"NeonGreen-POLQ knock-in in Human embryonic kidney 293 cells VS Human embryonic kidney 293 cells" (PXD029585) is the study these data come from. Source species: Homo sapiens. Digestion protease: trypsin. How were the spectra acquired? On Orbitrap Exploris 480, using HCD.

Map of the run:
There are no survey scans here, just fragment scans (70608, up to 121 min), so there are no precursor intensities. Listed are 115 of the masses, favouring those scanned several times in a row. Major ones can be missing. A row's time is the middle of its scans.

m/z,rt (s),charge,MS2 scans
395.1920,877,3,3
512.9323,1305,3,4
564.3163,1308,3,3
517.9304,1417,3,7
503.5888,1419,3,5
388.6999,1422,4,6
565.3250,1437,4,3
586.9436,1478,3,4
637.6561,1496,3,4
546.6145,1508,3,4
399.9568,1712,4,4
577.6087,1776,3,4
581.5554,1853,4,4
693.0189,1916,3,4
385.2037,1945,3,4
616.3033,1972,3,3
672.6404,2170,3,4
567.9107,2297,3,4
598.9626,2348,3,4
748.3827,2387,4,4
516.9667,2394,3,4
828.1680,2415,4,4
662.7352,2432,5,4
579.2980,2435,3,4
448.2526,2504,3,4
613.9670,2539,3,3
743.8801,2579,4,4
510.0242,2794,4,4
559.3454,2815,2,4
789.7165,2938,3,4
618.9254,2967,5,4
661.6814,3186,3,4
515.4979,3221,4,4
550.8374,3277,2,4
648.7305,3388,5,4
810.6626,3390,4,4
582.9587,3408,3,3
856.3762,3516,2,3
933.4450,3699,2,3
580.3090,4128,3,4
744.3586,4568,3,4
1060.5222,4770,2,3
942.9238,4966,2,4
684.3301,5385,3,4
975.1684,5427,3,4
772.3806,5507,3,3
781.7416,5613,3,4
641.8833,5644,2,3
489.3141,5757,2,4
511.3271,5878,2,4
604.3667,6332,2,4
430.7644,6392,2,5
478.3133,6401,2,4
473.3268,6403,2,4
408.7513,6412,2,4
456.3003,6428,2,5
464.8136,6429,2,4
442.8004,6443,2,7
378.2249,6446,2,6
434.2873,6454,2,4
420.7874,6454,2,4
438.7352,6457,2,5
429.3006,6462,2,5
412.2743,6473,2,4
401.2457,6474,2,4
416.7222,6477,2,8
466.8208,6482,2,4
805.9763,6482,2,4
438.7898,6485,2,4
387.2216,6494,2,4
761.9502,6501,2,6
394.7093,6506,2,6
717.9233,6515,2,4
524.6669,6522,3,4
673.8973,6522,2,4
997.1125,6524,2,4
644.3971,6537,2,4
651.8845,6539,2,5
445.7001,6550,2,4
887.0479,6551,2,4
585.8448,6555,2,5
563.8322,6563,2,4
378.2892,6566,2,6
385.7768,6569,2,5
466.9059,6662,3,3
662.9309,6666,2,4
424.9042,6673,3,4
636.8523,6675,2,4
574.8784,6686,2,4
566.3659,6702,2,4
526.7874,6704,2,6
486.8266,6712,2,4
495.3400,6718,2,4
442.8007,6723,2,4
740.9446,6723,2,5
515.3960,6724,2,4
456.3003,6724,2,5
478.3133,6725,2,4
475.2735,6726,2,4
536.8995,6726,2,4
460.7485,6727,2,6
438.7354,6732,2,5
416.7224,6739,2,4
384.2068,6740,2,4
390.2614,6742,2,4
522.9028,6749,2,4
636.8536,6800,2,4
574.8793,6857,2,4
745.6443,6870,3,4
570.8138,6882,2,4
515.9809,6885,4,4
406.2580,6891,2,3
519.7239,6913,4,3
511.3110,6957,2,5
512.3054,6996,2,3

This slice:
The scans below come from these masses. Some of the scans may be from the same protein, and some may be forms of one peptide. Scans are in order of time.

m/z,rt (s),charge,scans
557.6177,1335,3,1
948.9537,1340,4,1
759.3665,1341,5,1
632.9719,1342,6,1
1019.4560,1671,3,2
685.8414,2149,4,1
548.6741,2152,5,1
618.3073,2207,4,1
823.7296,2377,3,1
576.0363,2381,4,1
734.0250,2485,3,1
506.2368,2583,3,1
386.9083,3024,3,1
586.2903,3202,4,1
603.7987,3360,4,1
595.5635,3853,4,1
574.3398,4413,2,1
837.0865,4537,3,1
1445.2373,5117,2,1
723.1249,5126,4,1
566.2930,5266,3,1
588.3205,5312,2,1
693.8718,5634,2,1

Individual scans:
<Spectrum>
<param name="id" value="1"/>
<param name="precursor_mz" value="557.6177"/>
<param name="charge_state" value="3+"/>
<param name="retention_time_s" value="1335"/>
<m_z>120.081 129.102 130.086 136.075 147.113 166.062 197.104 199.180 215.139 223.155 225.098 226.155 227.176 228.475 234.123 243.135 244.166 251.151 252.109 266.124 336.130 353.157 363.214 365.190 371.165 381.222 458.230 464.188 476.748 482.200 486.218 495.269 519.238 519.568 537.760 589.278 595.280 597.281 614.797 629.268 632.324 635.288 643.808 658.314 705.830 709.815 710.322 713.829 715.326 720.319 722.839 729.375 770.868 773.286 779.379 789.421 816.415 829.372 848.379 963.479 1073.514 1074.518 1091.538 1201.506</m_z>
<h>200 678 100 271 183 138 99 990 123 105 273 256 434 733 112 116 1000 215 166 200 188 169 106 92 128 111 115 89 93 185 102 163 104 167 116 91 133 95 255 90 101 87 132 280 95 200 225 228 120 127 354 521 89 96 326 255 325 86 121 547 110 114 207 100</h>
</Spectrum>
Ion assignments:
147.113,y1
244.166,y2
381.222,y3
495.269,y4
632.324,y5
729.375,y6
365.190,y6(2+)
816.415,y7
963.479,y8
1091.538,y9
614.797,y10(2+)
658.314,y11(2+)
722.839,y12(2+)
779.379,y13(2+)
227.176,b2
129.102,y1-18
130.086,y1-17
226.155,y2-18
363.214,y3-18
1073.514,y9-18
1074.518,y9-17
537.760,y9-17(2+)
713.829,y12-18(2+)
770.868,y13-17(2+)
705.830,b12-17(2+)
199.180,a2
197.104,int. SH-28
215.139,int. LE-28
225.098,int. SH
243.135,int. LE
252.109,int. HN
266.124,int. HQ
353.157,int. SHQ
482.200,int. ESHQ
486.218,int. PHNH
120.081,immonium F
Peptide: ILESHQFSPHNHPK - near certain
Source protein: Homeobox protein SIX1 (SIX1, Q15475)

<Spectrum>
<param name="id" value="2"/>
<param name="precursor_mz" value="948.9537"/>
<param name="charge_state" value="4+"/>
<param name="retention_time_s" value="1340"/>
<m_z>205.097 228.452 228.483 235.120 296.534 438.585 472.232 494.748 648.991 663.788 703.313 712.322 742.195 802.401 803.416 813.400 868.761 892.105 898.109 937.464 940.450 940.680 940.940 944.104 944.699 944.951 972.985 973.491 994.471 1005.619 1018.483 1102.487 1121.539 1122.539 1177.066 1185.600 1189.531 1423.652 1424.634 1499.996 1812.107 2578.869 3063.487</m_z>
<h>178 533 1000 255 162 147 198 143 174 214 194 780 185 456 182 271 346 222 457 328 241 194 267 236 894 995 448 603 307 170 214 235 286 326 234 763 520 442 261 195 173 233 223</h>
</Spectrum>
Ion assignments:
472.232,y4
813.400,y8
1102.487,y11
1189.531,y12
663.788,y13(2+)
1423.652,y14
712.322,y14(2+)
802.401,b15(2+)
937.464,b18(2+)
972.985,b19(2+)
648.991,b19(3+)
1121.539,b22(2+)
1185.600,b23(2+)
868.761,b25(3+)
703.313,y14-18(2+)
1177.066,b23-17(2+)
944.699,prec-17(4+)
235.120,int. PH
944.951,prec-17(4+) 13C
973.491,b19(2+) 13C
Peptide: KQRPARAGQPHSSSDAAQAPAEQPHSSSDAAQAPCPR - very likely
Source protein: DNA-3-methyladenine glycosylase (MPG, P29372)

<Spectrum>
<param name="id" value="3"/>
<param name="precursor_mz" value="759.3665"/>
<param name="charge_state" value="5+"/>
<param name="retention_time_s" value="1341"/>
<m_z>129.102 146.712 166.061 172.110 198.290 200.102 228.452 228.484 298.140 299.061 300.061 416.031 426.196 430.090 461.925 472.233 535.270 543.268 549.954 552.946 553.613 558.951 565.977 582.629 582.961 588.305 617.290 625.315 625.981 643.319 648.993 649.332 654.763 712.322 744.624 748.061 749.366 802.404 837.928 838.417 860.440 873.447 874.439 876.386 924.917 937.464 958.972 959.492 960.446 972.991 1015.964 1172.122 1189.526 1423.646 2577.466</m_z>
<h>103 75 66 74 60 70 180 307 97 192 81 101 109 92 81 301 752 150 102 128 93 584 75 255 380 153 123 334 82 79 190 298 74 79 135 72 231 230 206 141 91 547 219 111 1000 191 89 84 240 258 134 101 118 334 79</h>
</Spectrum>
The same neutral mass as scan 2, in a different charge state and at about the same time. The peaks in common include scan 2's b15(2+), b18(2+), b19(2+), b19(3+), y4, y12, y14 and y14(2+).
Ion assignments:
472.233,y4
543.268,y5
1189.526,y12
1423.646,y14
712.322,y14(2+)
876.386,y17(2+)
924.917,y18(2+)
960.446,y19(2+)
802.404,b15(2+)
535.270,b15(3+)
837.928,b16(2+)
558.951,b16(3+)
873.447,b17(2+)
582.629,b17(3+)
937.464,b18(2+)
625.315,b18(3+)
972.991,b19(2+)
648.993,b19(3+)
1015.964,y20-17(2+)
172.110,int. AQ-28
200.102,int. AQ
298.140,int. PAE
426.196,int. PAEQ
582.961,b17(3+) 13C
649.332,b19(3+) 13C
Peptide: KQRPARAGQPHSSSDAAQAPAEQPHSSSDAAQAPCPR - very likely
Source protein: DNA-3-methyladenine glycosylase (MPG, P29372)

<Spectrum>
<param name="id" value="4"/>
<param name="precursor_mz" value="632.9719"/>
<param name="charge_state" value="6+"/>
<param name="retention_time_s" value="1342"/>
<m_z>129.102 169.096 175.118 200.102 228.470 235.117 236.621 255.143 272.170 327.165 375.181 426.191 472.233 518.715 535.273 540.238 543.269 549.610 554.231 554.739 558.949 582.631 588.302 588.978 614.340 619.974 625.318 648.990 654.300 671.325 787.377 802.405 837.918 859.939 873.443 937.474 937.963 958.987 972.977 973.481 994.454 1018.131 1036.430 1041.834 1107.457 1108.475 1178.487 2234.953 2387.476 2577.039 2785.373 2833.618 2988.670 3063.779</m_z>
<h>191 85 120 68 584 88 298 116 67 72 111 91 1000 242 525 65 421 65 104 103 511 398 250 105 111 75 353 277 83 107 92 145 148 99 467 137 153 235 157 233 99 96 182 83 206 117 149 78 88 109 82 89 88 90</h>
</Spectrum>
Same neutral mass as scan 2, at another charge and at about the same time. The peaks in common include scan 2's b15(2+), b18(2+), b19(2+), b19(3+) and y4.
Ion assignments:
175.118,y1
272.170,y2
375.181,y3
472.233,y4
236.621,y4(2+)
543.269,y5
671.325,y6
614.340,b11(2+)
802.405,b15(2+)
535.273,b15(3+)
837.918,b16(2+)
558.949,b16(3+)
873.443,b17(2+)
582.631,b17(3+)
937.474,b18(2+)
625.318,b18(3+)
972.977,b19(2+)
648.990,b19(3+)
255.143,y2-17
654.300,y6-17
169.096,int. PA
200.102,int. AQ
235.117,int. PH
973.481,b19(2+) 13C
Peptide: KQRPARAGQPHSSSDAAQAPAEQPHSSSDAAQAPCPR - very likely
Source protein: DNA-3-methyladenine glycosylase (MPG, P29372)

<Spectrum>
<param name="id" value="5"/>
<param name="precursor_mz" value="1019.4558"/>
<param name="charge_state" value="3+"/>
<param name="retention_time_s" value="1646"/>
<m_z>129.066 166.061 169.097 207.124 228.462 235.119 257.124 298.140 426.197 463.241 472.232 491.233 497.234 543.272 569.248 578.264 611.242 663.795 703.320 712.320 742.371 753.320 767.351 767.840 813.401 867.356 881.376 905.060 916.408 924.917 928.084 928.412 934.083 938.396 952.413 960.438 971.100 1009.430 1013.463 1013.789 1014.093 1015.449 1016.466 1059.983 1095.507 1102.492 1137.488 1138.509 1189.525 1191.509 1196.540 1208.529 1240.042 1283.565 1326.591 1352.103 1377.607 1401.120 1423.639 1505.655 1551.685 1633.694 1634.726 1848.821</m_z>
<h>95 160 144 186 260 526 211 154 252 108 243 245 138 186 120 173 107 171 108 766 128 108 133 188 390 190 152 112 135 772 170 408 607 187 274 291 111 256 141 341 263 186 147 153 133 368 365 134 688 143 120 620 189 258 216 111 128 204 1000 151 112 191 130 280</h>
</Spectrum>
Compared with scan 2, this peptide measures about 736.44 Da lighter. The peaks in common include that scan's y4, y8, y11, y12, y13(2+), y14 and y14(2+). Shifted by that mass, divided by the ion's charge: scan 2's b18(2+) to 569.248 (b12(2+) here).
Ion assignments:
472.232,y4
543.272,y5
742.371,y7
813.401,y8
1015.449,y10
1102.492,y11
1189.525,y12
1326.591,y13
663.795,y13(2+)
1423.639,y14
712.320,y14(2+)
1551.685,y15
1848.821,y18
924.917,y18(2+)
960.438,y19(2+)
1059.983,y21(2+)
1095.507,y22(2+)
1196.540,y24(2+)
1240.042,y25(2+)
1283.565,y26(2+)
1352.103,y27(2+)
934.083,y28(3+)
129.066,b2
257.124,b3
491.233,b5
578.264,b6
867.356,b9
938.396,b10
1009.430,b11
1137.488,b12
569.248,b12(2+)
1208.529,b13
1505.655,b16
1633.694,b17
703.320,y14-18(2+)
767.351,y15-18(2+)
767.840,y15-17(2+)
916.408,y18-17(2+)
1191.509,b13-17
463.241,a5
1013.463,prec-18(3+)
1013.789,prec-17(3+)
169.097,int. AP
207.124,int. PH-28
235.119,int. PH
298.140,int. PAE
426.197,int. PAEQ
611.242,int. PHSSSD
Peptide: AGQPHSSSDAAQAPAEQPHSSSDAAQAPCPR - near certain
Source protein: DNA-3-methyladenine glycosylase (MPG, P29372)

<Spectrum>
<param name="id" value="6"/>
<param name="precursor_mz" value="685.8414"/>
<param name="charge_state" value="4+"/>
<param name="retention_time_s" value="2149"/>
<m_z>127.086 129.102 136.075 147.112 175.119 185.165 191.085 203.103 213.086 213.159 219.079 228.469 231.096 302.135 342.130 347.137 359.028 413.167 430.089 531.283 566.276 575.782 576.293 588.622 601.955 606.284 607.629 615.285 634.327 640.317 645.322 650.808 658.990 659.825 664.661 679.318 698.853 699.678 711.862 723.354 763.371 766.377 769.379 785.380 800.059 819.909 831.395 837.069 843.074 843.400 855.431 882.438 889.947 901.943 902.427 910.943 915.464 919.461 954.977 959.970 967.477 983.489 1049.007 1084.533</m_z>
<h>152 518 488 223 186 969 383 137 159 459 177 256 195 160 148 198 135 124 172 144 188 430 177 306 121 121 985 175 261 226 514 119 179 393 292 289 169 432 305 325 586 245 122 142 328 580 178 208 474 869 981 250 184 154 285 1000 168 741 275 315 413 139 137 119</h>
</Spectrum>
Ion assignments:
175.119,y1
711.862,y13(2+)
769.379,y14(2+)
882.438,y16(2+)
588.622,y16(3+)
910.943,y17(2+)
607.629,y17(3+)
967.477,y18(2+)
645.322,y18(3+)
1049.007,y19(2+)
699.678,y19(3+)
1084.533,y20(2+)
723.354,y20(3+)
766.377,y21(3+)
800.059,y22(3+)
843.074,y23(3+)
213.159,b2
919.461,b8
901.943,y17-18(2+)
902.427,y17-17(2+)
185.165,a2
203.103,int. ET-28
213.086,int. ET-18
231.096,int. ET
302.135,int. TEA
342.130,int. PED
136.075,immonium Y
Peptide: IVETEAYLGPEDEAAHSRGGRQTPR with an M+1 precursor - very likely
Source protein: DNA-3-methyladenine glycosylase (MPG, P29372)

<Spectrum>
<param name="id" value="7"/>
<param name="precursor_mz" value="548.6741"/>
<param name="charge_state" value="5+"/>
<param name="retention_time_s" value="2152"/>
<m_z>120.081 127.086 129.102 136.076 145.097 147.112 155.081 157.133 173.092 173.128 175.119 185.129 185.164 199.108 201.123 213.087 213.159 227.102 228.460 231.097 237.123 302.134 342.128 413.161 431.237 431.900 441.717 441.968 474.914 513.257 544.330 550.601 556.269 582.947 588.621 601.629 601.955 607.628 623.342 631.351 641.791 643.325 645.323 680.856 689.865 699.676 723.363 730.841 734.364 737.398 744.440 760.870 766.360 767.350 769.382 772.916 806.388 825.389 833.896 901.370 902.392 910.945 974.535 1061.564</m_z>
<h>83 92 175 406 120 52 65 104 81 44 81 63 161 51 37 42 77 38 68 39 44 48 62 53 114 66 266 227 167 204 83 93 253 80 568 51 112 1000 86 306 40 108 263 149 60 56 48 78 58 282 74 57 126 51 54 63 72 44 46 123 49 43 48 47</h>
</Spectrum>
Ion assignments:
175.119,y1
431.900,y12(3+)
474.914,y13(3+)
769.382,y14(2+)
513.257,y14(3+)
833.896,y15(2+)
556.269,y15(3+)
588.621,y16(3+)
910.945,y17(2+)
607.628,y17(3+)
645.323,y18(3+)
699.676,y19(3+)
723.363,y20(3+)
213.159,b2
643.325,b6
806.388,b7
760.870,y14-17(2+)
825.389,y15-17(2+)
185.164,a2
127.086,int. GP-28
155.081,int. GP
199.108,int. TP
213.087,int. ET-18
227.102,int. PE
231.097,int. ET
302.134,int. TEA
342.128,int. PED
136.076,immonium Y
Peptide: IVETEAYLGPEDEAAHSRGGRQTPR - near certain
Source protein: DNA-3-methyladenine glycosylase (MPG, P29372)
Probably mixed in: LADM(ox)HSTEISLQQR, charge 3, m/z 548.94; its peaks: b2 185.129, y3 431.237, y5 631.351, y6 744.440, b8 901.370, y9 1061.564

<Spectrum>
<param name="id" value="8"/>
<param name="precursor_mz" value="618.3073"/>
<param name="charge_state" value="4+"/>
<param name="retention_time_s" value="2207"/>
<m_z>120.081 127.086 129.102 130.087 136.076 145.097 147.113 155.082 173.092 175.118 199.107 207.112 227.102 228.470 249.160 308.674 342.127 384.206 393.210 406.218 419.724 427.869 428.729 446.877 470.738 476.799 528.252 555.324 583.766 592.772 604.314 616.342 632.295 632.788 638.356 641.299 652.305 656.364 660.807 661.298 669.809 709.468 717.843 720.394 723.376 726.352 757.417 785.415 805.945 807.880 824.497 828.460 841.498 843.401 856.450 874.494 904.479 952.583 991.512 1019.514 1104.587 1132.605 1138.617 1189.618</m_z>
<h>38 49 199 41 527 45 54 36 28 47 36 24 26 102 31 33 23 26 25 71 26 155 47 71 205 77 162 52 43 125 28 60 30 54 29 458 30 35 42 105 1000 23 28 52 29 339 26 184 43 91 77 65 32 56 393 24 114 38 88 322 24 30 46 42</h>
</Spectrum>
Ion assignments:
175.118,y1
406.218,y8(2+)
470.738,y9(2+)
528.252,y10(2+)
592.772,y11(2+)
641.299,y12(2+)
427.869,y12(3+)
669.809,y13(2+)
446.877,y13(3+)
726.352,y14(2+)
807.880,y15(2+)
843.401,y16(2+)
555.324,b5
785.415,b7
393.210,b7(2+)
856.450,b8
428.729,b8(2+)
1019.514,b9
1132.605,b10
1189.618,b11
583.766,y11-18(2+)
632.295,y12-18(2+)
632.788,y12-17(2+)
660.807,y13-18(2+)
661.298,y13-17(2+)
717.843,y14-17(2+)
638.356,b6-18
384.206,b7-18(2+)
419.724,b8-18(2+)
757.417,a7
828.460,a8
991.512,a9
127.086,int. GP-28
155.082,int. GP
199.107,int. PE-28
227.102,int. PE
342.127,int. PED
136.076,immonium Y
Peptide: GRIVETEAYLGPEDEAAHSRGGR - near certain
Source protein: DNA-3-methyladenine glycosylase (MPG, P29372)

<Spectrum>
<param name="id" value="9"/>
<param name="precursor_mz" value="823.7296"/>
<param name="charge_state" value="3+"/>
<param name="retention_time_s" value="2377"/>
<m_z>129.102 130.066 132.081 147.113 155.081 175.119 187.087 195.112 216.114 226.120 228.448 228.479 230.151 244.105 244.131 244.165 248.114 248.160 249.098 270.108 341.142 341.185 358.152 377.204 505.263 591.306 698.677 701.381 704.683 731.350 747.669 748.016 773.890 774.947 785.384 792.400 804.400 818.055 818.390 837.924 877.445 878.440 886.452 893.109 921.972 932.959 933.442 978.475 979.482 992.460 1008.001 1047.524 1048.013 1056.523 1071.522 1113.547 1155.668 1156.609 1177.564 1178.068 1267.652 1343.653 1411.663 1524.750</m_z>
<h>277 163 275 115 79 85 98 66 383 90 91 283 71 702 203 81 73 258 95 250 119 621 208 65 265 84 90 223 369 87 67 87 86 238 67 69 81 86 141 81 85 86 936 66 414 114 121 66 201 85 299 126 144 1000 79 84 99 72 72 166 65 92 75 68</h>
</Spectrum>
Ion assignments:
147.113,y1
248.160,y2
377.204,y3
505.263,y5
701.381,y7
773.890,y16(2+)
837.924,y17(2+)
886.452,y18(2+)
921.972,y19(2+)
979.482,y20(2+)
1008.001,y21(2+)
1056.523,y22(2+)
704.683,y22(3+)
1113.547,y23(2+)
244.105,b2
358.152,b3
933.442,b19(2+)
129.102,y1-18
230.151,y2-18
244.131,y5-18(2+)
1156.609,y12-17
877.445,y18-18(2+)
1047.524,y22-18(2+)
1048.013,y22-17(2+)
216.114,a2
818.055,prec-17(3+)
155.081,int. PG
226.120,int. PQ
270.108,int. PGD
818.390,prec-17(3+) 13C
Peptide: GWNPGDAPQTSQGRGTGTPVGAETK - near certain
Source protein: Zinc finger protein 276 (ZNF276, Q8N554)

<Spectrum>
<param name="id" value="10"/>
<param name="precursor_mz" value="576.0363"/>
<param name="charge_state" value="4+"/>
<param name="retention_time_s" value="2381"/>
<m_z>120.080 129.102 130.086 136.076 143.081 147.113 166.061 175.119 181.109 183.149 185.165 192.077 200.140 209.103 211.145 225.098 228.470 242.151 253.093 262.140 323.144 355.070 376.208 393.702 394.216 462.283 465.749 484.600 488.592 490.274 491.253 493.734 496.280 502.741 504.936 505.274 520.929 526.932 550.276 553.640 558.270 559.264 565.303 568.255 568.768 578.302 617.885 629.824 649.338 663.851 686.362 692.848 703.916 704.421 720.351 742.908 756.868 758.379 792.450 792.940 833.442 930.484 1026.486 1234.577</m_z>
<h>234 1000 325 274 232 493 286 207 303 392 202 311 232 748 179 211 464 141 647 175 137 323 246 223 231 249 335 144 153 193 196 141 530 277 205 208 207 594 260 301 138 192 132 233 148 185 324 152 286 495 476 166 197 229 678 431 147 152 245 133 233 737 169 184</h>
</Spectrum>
Ion assignments:
147.113,y1
262.140,y2
491.253,y4
720.351,y6
833.442,y7
930.484,y8
465.749,y8(2+)
692.848,y12(2+)
758.379,y13(2+)
209.103,b2
323.144,b3
550.276,b5
649.338,b6
393.702,b7(2+)
502.741,b9(2+)
568.255,b10(2+)
1234.577,b11
129.102,y1-18
130.086,y1-17
493.734,b9-18(2+)
559.264,b10-18(2+)
181.109,a2
Peptide: AHNLNVHMSMVHPLTQTQDK - near certain
Source protein: Zinc finger protein 276 (ZNF276, Q8N554)

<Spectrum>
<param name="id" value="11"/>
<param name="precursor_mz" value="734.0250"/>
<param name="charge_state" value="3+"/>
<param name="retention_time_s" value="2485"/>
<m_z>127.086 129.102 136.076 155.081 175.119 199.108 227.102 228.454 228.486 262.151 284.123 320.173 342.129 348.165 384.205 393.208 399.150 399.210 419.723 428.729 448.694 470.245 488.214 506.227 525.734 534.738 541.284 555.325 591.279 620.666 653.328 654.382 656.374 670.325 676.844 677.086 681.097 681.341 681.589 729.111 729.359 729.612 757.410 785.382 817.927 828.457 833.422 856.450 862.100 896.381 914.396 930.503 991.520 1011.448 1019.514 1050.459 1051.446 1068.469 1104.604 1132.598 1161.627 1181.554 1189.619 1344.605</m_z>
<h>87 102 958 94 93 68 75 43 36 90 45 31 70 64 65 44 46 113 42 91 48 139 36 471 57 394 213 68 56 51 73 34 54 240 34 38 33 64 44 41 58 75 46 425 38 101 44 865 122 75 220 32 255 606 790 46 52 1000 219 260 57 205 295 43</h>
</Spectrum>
Relative to scan 8, the neutral mass is about 270.15 Da lighter. Recurring here: that scan's b5, b7(2+), b8, b8(2+), b9, b10, b11 and y1. Shifted by that mass, divided by the ion's charge: scan 8's y12(2+) to 506.227 (y9(2+) here), y13(2+) to 534.738 (y10(2+) here), y14(2+) to 591.279 (y11(2+) here).
Ion assignments:
175.119,y1
262.151,y2
399.210,y3
470.245,y4
541.284,y5
670.325,y6
914.396,y8
1011.448,y9
506.227,y9(2+)
1068.469,y10
534.738,y10(2+)
1181.554,y11
591.279,y11(2+)
1344.605,y12
555.325,b5
656.374,b6
393.208,b7(2+)
856.450,b8
428.729,b8(2+)
1019.514,b9
1132.598,b10
1189.619,b11
896.381,y8-18
448.694,y8-18(2+)
1050.459,y10-18
1051.446,y10-17
525.734,y10-18(2+)
320.173,b6-17(2+)
384.205,b7-18(2+)
419.723,b8-18(2+)
828.457,a8
991.520,a9
1104.604,a10
1161.627,a11
127.086,int. GP-28
155.081,int. GP
199.108,int. PE-28
227.102,int. PE
284.123,int. GPE
342.129,int. PED
399.150,int. GPED
136.076,immonium Y
Peptide: GRIVETEAYLGPEDEAAHSR - near certain
Source protein: DNA-3-methyladenine glycosylase (MPG, P29372)

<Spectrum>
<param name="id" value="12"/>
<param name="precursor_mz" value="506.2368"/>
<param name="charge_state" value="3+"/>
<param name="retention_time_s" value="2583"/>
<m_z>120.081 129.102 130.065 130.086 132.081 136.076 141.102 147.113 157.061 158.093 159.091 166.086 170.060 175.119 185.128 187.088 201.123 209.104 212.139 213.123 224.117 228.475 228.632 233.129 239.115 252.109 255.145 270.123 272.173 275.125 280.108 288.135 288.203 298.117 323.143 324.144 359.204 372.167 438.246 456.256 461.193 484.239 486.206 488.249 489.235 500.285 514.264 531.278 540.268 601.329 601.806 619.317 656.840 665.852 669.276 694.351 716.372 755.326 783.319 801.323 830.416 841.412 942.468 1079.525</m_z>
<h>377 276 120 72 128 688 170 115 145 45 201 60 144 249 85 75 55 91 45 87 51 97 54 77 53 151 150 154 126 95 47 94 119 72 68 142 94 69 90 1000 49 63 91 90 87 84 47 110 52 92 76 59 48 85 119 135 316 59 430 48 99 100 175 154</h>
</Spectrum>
Ion assignments:
175.119,y1
272.173,y2
359.204,y3
456.256,y4
228.632,y4(2+)
619.317,y5
716.372,y6
830.416,y7
484.239,y8(2+)
801.323,b6
158.093,y1-17
255.145,y2-17
438.246,y4-18
298.117,b2-18
669.276,b5-18
783.319,b6-18
288.135,a2
209.104,int. AH
252.109,int. HN
323.143,int. AHN
372.167,int. YAH
486.206,int. YAHN
136.076,immonium Y
159.091,immonium W
Peptide: EWYAHNPYPSPR - near certain
Source protein: Homeobox protein SIX1 (SIX1, Q15475) (or a close relative)

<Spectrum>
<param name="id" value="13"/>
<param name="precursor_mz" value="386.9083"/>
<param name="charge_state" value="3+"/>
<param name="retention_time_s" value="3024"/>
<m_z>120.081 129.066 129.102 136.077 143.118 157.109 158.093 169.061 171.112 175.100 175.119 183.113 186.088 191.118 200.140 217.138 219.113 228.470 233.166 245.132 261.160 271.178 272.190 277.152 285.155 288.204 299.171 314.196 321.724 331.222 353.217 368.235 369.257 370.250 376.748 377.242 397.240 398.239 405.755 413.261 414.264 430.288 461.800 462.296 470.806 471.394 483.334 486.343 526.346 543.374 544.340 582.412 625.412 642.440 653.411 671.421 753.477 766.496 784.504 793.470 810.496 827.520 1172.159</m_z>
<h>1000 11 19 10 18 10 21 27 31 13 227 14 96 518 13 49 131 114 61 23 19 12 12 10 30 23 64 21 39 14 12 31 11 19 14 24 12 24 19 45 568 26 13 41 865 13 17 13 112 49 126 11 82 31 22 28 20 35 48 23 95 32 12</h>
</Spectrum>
Ion assignments:
175.119,y1
331.222,y2
430.288,y3
543.374,y4
272.190,y4(2+)
642.440,y5
321.724,y5(2+)
827.520,y7
414.264,y7(2+)
470.806,y8(2+)
544.340,y9(2+)
219.113,b2
157.109,y1-18
158.093,y1-17
314.196,y2-17
413.261,y3-17
526.346,y4-17
625.412,y5-17
753.477,y6-17
377.242,y6-17(2+)
405.755,y7-17(2+)
462.296,y8-17(2+)
191.118,a2
143.118,int. LG-28
171.112,int. LG
186.088,int. GQ
233.166,int. FL-28
261.160,int. FL
285.155,int. GQV
299.171,int. LGQ
398.239,int. LGQV
120.081,immonium F
Peptide: AFLGQVLVRR - near certain
Source protein: DNA-3-methyladenine glycosylase (MPG, P29372)

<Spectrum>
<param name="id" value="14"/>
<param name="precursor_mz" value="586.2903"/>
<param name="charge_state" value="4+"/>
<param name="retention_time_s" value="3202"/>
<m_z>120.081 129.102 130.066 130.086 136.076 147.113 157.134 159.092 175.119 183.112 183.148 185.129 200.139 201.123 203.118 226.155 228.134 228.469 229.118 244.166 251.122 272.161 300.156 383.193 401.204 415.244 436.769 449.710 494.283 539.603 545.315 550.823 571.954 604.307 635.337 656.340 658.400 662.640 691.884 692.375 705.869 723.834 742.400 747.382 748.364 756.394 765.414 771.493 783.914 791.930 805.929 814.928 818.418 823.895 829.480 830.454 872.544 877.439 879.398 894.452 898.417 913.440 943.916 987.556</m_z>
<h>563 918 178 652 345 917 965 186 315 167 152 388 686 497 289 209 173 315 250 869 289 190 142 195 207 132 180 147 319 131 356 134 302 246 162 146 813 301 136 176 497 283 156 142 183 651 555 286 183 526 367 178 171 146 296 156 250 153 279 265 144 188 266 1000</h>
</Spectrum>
Ion assignments:
147.113,y1
244.166,y2
635.337,y5
748.364,y18(3+)
229.118,b2
898.417,b7
449.710,b7(2+)
662.640,b16(3+)
129.102,y1-18
130.086,y1-17
226.155,y2-18
201.123,a2
120.081,immonium F
136.076,immonium Y
Peptide: VEDFNRHLDTLTEHYDIPK - very likely
Source protein: Protein FAM32A (FAM32A, Q9Y421)

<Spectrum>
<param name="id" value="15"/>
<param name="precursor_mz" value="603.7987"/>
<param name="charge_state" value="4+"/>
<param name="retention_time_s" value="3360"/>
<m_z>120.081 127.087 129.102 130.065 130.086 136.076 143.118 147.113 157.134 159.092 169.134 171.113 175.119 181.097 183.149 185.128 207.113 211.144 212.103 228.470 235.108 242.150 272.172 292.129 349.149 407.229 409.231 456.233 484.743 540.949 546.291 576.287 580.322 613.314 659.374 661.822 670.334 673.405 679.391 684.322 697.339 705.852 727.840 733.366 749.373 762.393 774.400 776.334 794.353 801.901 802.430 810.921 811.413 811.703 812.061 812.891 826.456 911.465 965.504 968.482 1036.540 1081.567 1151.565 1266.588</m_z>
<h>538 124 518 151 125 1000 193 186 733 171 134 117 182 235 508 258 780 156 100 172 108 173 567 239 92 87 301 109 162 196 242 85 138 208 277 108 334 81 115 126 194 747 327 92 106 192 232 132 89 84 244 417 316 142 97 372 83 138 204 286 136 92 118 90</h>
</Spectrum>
Ion assignments:
147.113,y1
407.229,y3
733.366,y12(2+)
235.108,b2
292.129,b3
129.102,y1-18
130.086,y1-17
207.113,a2
120.081,immonium F
136.076,immonium Y
Peptide: SFGPNSLLMHQVSHQVENPYK - very likely
Source protein: Zinc finger and SCAN domain-containing protein 29 (ZSCAN29, Q8IWY8)
Probably mixed in: ALGLSTDDAYEELRQK, charge 3, m/z 603.64; its peaks: b2 185.128, b3 242.150, y7 965.504, y8 1036.540, y9 1151.565

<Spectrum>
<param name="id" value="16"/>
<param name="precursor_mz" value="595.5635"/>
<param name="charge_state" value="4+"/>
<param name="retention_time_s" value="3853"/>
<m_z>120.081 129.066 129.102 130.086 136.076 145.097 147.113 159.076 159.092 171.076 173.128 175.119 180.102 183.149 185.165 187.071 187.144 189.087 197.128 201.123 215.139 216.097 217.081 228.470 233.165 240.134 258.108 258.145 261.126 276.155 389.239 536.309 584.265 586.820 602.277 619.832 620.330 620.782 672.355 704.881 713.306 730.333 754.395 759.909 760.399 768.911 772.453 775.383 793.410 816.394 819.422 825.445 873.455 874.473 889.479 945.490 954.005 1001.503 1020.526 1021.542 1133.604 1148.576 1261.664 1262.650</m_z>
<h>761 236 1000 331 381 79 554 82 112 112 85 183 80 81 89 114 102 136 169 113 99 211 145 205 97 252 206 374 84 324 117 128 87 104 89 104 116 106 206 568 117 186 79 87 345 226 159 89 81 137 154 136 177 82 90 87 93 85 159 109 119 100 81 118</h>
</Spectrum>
Ion assignments:
147.113,y1
276.155,y2
389.239,y3
536.309,y4
619.832,y10(2+)
704.881,y12(2+)
768.911,y13(2+)
825.445,y14(2+)
889.479,y15(2+)
954.005,y16(2+)
216.097,b2
602.277,b5
730.333,b6
129.102,y1-18
130.086,y1-17
258.145,y2-18
759.909,y13-18(2+)
760.399,y13-17(2+)
945.490,y16-17(2+)
584.265,b5-18
713.306,b6-17
258.108,int. EQ
120.081,immonium F
620.330,y10(2+) 13C
Peptide: TNEKEQLQGLNDRFAVFIEK - near certain
Source protein: Alpha-internexin (INA, Q16352)

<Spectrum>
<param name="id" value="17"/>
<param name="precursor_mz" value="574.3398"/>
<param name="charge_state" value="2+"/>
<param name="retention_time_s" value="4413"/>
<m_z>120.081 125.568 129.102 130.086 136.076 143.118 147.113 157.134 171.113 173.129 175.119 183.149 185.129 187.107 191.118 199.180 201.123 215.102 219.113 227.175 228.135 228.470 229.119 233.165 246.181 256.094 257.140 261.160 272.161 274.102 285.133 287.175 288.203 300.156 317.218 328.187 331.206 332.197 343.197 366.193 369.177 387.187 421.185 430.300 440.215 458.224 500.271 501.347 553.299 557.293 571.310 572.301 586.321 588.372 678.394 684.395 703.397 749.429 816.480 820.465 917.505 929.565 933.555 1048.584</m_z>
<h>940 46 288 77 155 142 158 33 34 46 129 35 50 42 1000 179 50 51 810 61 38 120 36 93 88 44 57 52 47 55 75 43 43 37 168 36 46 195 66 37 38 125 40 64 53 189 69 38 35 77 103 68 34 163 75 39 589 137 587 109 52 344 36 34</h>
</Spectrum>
Ion assignments:
147.113,y1
246.181,y2
317.218,y3
430.300,y4
588.372,y6
703.397,y7
816.480,y8
929.565,y9
219.113,b2
332.197,b3
129.102,y1-18
130.086,y1-17
343.197,y7-18(2+)
191.118,a2
143.118,int. AV-28
157.134,int. AL-28
171.113,int. AV
185.129,int. AL
199.180,int. LL-28
201.123,int. LD-28
227.175,int. LL
229.119,int. LD
233.165,int. FL-28
256.094,int. DSA-18
261.160,int. FL
272.161,int. SAL
274.102,int. DSA
387.187,int. LDSA
120.081,immonium F
Peptide: AFLLDSALAVK - near certain
Source protein: Zinc finger protein 276 (ZNF276, Q8N554)

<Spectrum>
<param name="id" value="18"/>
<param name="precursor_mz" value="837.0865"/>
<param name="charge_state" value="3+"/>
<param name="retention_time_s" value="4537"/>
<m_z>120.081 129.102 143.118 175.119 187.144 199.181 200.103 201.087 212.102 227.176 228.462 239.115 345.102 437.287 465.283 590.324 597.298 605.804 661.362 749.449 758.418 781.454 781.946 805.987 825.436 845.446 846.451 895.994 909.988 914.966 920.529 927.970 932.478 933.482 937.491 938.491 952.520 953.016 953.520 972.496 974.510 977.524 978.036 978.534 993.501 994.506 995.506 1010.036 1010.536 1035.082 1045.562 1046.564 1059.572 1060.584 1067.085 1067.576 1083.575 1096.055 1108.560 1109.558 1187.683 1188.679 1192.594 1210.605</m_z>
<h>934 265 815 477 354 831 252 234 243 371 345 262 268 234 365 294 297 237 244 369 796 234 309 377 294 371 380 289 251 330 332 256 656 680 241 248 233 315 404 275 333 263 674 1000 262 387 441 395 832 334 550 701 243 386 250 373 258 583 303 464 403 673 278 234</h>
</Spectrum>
Ion assignments:
993.501,b8
909.988,b16(2+)
974.510,b17(2+)
1096.055,b19(2+)
1210.605,b21(2+)
200.103,y2-18
201.087,y2-17
120.081,immonium F
Peptide: FYVRGSPWVSVVDRVAEQDTQA - very likely
Source protein: DNA-3-methyladenine glycosylase (MPG, P29372)

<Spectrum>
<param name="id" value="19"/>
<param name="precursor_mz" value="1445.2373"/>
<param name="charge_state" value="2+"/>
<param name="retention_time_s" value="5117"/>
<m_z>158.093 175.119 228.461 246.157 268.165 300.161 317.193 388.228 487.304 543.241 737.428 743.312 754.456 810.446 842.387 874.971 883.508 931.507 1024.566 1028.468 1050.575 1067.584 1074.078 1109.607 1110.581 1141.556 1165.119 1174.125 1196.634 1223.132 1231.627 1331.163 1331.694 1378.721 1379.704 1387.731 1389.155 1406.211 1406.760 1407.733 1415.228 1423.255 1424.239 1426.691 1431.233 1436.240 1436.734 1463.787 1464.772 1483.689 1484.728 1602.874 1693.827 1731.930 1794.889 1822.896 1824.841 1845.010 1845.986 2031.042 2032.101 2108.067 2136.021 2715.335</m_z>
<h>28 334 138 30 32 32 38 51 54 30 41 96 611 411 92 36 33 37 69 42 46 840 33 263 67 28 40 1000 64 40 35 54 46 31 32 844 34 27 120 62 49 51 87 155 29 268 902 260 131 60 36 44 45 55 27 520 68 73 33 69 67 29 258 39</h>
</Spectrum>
Ion assignments:
175.119,y1
246.157,y2
317.193,y3
388.228,y4
487.304,y5
754.456,y8
883.508,y9
1067.584,y11
1196.634,y12
1406.760,y14
1463.787,y15
810.446,y16(2+)
874.971,y17(2+)
931.507,y18(2+)
1024.566,y19(2+)
1074.078,y20(2+)
1109.607,y21(2+)
1174.125,y22(2+)
1231.627,y23(2+)
1331.163,y25(2+)
1387.731,y26(2+)
300.161,b3
543.241,b5
743.312,b7
842.387,b8
1028.468,b9
1141.556,b10
1426.691,b12
1483.689,b13
1693.827,b15
1822.896,b16
2136.021,b19
2715.335,b26
158.093,y1-17
737.428,y8-17
1050.575,y11-17
1602.874,y16-17
1731.930,y17-17
1845.010,y18-17
2031.042,y19-17
1165.119,y22-18(2+)
1223.132,y23-17(2+)
1378.721,y26-18(2+)
1436.240,prec-18(2+)
1436.734,prec-17(2+)
268.165,int. GPL
Peptide: DLAQDEAVWLERGPLEPSEPAVVAAAR - near certain
Source protein: DNA-3-methyladenine glycosylase (MPG, P29372)

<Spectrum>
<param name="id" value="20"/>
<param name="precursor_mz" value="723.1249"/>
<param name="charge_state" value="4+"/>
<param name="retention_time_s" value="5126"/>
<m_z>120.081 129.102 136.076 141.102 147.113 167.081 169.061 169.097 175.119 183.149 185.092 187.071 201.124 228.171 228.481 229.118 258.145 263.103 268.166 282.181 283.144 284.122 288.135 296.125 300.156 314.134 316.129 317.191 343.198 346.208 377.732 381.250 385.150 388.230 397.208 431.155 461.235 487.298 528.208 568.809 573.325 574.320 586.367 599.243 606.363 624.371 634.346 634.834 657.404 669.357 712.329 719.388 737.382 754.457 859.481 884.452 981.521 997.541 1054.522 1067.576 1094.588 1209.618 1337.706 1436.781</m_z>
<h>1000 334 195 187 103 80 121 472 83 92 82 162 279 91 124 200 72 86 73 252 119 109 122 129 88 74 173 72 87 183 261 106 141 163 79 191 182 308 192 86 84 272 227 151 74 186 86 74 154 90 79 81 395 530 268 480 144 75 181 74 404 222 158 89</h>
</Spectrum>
The same neutral mass as scan 19, in a different charge state and at about the same time. The peaks in common include scan 19's b3, y1, y3, y4, y5, y8 and y11.
Ion assignments:
175.119,y1
317.191,y3
388.230,y4
487.298,y5
586.367,y6
657.404,y7
754.457,y8
377.732,y8(2+)
1067.576,y11
229.118,b2
300.156,b3
201.124,a2
268.166,int. GPL
296.125,int. EPS-18
314.134,int. EPS
397.208,int. GPLE
Peptide: DLAQDEAVWLERGPLEPSEPAVVAAAR - very likely
Source protein: DNA-3-methyladenine glycosylase (MPG, P29372)
Probably mixed in: EGFDPAIVKDPLFYLDAQK, charge 3, m/z 722.71; its peaks: y1 147.113, b2 187.071, y3 346.208, y4 461.235, y5 574.320, y6 737.382, y7 884.452, y8 997.541, y9 1094.588, y10 1209.618, y11 1337.706, y12 1436.781

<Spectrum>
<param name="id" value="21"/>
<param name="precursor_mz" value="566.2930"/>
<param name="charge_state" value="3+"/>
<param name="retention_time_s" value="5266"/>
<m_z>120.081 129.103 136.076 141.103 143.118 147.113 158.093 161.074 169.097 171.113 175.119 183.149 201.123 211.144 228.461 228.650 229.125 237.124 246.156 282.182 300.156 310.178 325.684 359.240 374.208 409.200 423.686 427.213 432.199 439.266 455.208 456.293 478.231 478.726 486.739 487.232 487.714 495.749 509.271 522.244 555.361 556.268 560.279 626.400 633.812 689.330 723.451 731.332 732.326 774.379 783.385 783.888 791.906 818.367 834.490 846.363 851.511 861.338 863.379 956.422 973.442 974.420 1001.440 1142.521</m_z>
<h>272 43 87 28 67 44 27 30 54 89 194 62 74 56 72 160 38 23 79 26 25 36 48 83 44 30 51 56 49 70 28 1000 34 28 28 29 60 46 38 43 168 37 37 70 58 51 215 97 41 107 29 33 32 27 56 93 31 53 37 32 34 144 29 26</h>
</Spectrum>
Ion assignments:
175.119,y1
246.156,y2
359.240,y3
456.293,y4
228.650,y4(2+)
555.361,y5
626.400,y6
723.451,y7
851.511,y8
495.749,y9(2+)
171.113,b2
846.363,b7
974.420,b8
1142.521,b10
158.093,y1-17
439.266,y4-17
834.490,y8-17
633.812,y11-18(2+)
783.385,y14-18(2+)
783.888,y14-17(2+)
143.118,a2
818.367,a7
141.103,int. PA-28
169.097,int. PA
183.149,int. PL-28
211.144,int. PL
282.182,int. PLA
300.156,int. GLE
120.081,immonium F
Peptide: LGLEFFDQPAVPLAR plus an aluminium ion in place of three protons (+23.958 Da), site not determined - very likely
Source protein: DNA-3-methyladenine glycosylase (MPG, P29372)

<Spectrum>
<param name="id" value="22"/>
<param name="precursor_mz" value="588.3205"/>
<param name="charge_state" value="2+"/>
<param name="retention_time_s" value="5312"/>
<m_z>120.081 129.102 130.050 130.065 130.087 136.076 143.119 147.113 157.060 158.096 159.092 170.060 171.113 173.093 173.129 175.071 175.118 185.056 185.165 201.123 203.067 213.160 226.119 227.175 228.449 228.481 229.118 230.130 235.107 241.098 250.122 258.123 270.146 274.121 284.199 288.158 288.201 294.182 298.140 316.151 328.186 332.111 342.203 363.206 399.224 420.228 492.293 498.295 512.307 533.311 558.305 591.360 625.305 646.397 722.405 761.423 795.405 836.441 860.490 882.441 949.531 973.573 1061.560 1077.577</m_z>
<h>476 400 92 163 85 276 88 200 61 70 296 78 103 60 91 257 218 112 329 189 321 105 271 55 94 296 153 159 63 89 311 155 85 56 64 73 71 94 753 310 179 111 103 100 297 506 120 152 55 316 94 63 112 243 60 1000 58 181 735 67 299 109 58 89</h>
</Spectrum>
Ion assignments:
147.113,y1
250.122,y2
363.206,y3
420.228,y4
533.311,y5
646.397,y6
761.423,y7
860.490,y8
973.573,y9
203.067,b2
316.151,b3
129.102,y1-18
130.087,y1-17
185.056,b2-18
298.140,b3-18
175.071,a2
288.158,a3
143.119,int. IG-28
171.113,int. IG
173.129,int. SL-28
185.165,int. LV-28
201.123,int. SL
213.160,int. LV
227.175,int. II
229.118,int. DI
274.121,int. GIC
284.199,int. IIG
328.186,int. LVD
342.203,int. DII
399.224,int. DIIG
Peptide: DSLVDIIGICK - near certain
Source protein: Replication protein A 70 kDa DNA-binding subunit (RPA1, P27694)

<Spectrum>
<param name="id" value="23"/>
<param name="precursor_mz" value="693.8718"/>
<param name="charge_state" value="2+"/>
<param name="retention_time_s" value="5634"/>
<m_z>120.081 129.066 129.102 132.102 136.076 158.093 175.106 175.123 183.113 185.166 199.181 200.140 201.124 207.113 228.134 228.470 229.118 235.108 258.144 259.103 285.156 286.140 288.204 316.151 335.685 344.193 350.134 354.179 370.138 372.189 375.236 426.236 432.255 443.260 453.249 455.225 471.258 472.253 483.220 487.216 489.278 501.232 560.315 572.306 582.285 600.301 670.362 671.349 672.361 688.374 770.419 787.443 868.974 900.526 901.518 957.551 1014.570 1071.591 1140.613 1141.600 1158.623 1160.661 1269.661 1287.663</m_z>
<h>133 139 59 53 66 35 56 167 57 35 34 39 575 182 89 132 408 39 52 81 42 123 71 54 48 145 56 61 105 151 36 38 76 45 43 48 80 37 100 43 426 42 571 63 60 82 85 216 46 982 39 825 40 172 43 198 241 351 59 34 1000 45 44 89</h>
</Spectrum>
Ion assignments: no ion series assigned
Peptide: unidentified

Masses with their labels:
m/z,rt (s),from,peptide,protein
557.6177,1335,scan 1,ILESHQFSPHNHPK,SIX1
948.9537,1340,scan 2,KQRPARAGQPHSSSDAAQAPAEQPHSSSDAAQAPCPR,MPG
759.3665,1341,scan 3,KQRPARAGQPHSSSDAAQAPAEQPHSSSDAAQAPCPR,MPG
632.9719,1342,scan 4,KQRPARAGQPHSSSDAAQAPAEQPHSSSDAAQAPCPR,MPG
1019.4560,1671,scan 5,AGQPHSSSDAAQAPAEQPHSSSDAAQAPCPR,MPG
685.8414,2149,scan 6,IVETEAYLGPEDEAAHSRGGRQTPR with an M+1 precursor,MPG
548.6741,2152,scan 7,IVETEAYLGPEDEAAHSRGGRQTPR,MPG
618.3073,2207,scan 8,GRIVETEAYLGPEDEAAHSRGGR,MPG
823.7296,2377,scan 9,GWNPGDAPQTSQGRGTGTPVGAETK,ZNF276
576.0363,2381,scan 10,AHNLNVHMSMVHPLTQTQDK,ZNF276
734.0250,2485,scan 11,GRIVETEAYLGPEDEAAHSR,MPG
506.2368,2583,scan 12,EWYAHNPYPSPR,SIX1 (or a close relative)
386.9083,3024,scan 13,AFLGQVLVRR,MPG
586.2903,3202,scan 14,VEDFNRHLDTLTEHYDIPK,FAM32A
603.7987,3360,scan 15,SFGPNSLLMHQVSHQVENPYK,ZSCAN29
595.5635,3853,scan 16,TNEKEQLQGLNDRFAVFIEK,INA
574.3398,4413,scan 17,AFLLDSALAVK,ZNF276
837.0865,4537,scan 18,FYVRGSPWVSVVDRVAEQDTQA,MPG
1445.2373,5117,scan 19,DLAQDEAVWLERGPLEPSEPAVVAAAR,MPG
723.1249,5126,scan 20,DLAQDEAVWLERGPLEPSEPAVVAAAR,MPG
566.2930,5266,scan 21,LGLEFFDQPAVPLAR with an aluminium ion in place of three protons (+23.958 Da); the site is not settled,MPG
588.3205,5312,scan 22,DSLVDIIGICK,RPA1
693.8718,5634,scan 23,unlabelled,-

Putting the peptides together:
- Scans 1 and 12: 2 peptides of Homeobox protein SIX1 (SIX1, Q15475). These scans cover residues 69-82 and 141-152 of its 284 residues. 1 of the peptides could also come from a close relative.
- Scans 2, 3, 4, 5, 6, 7, 8, 11, 13, 18, 19, 20 and 21: 9 peptides of DNA-3-methyladenine glycosylase (MPG, P29372). These scans cover residues 22-58, 86-110, 119-145, 235-261 and 277-298 of its 298 residues.
- Scans 9, 10 and 17: 3 peptides of Zinc finger protein 276 (ZNF276, Q8N554). These scans cover residues 250-260, 276-300 and 566-585 of its 614 residues.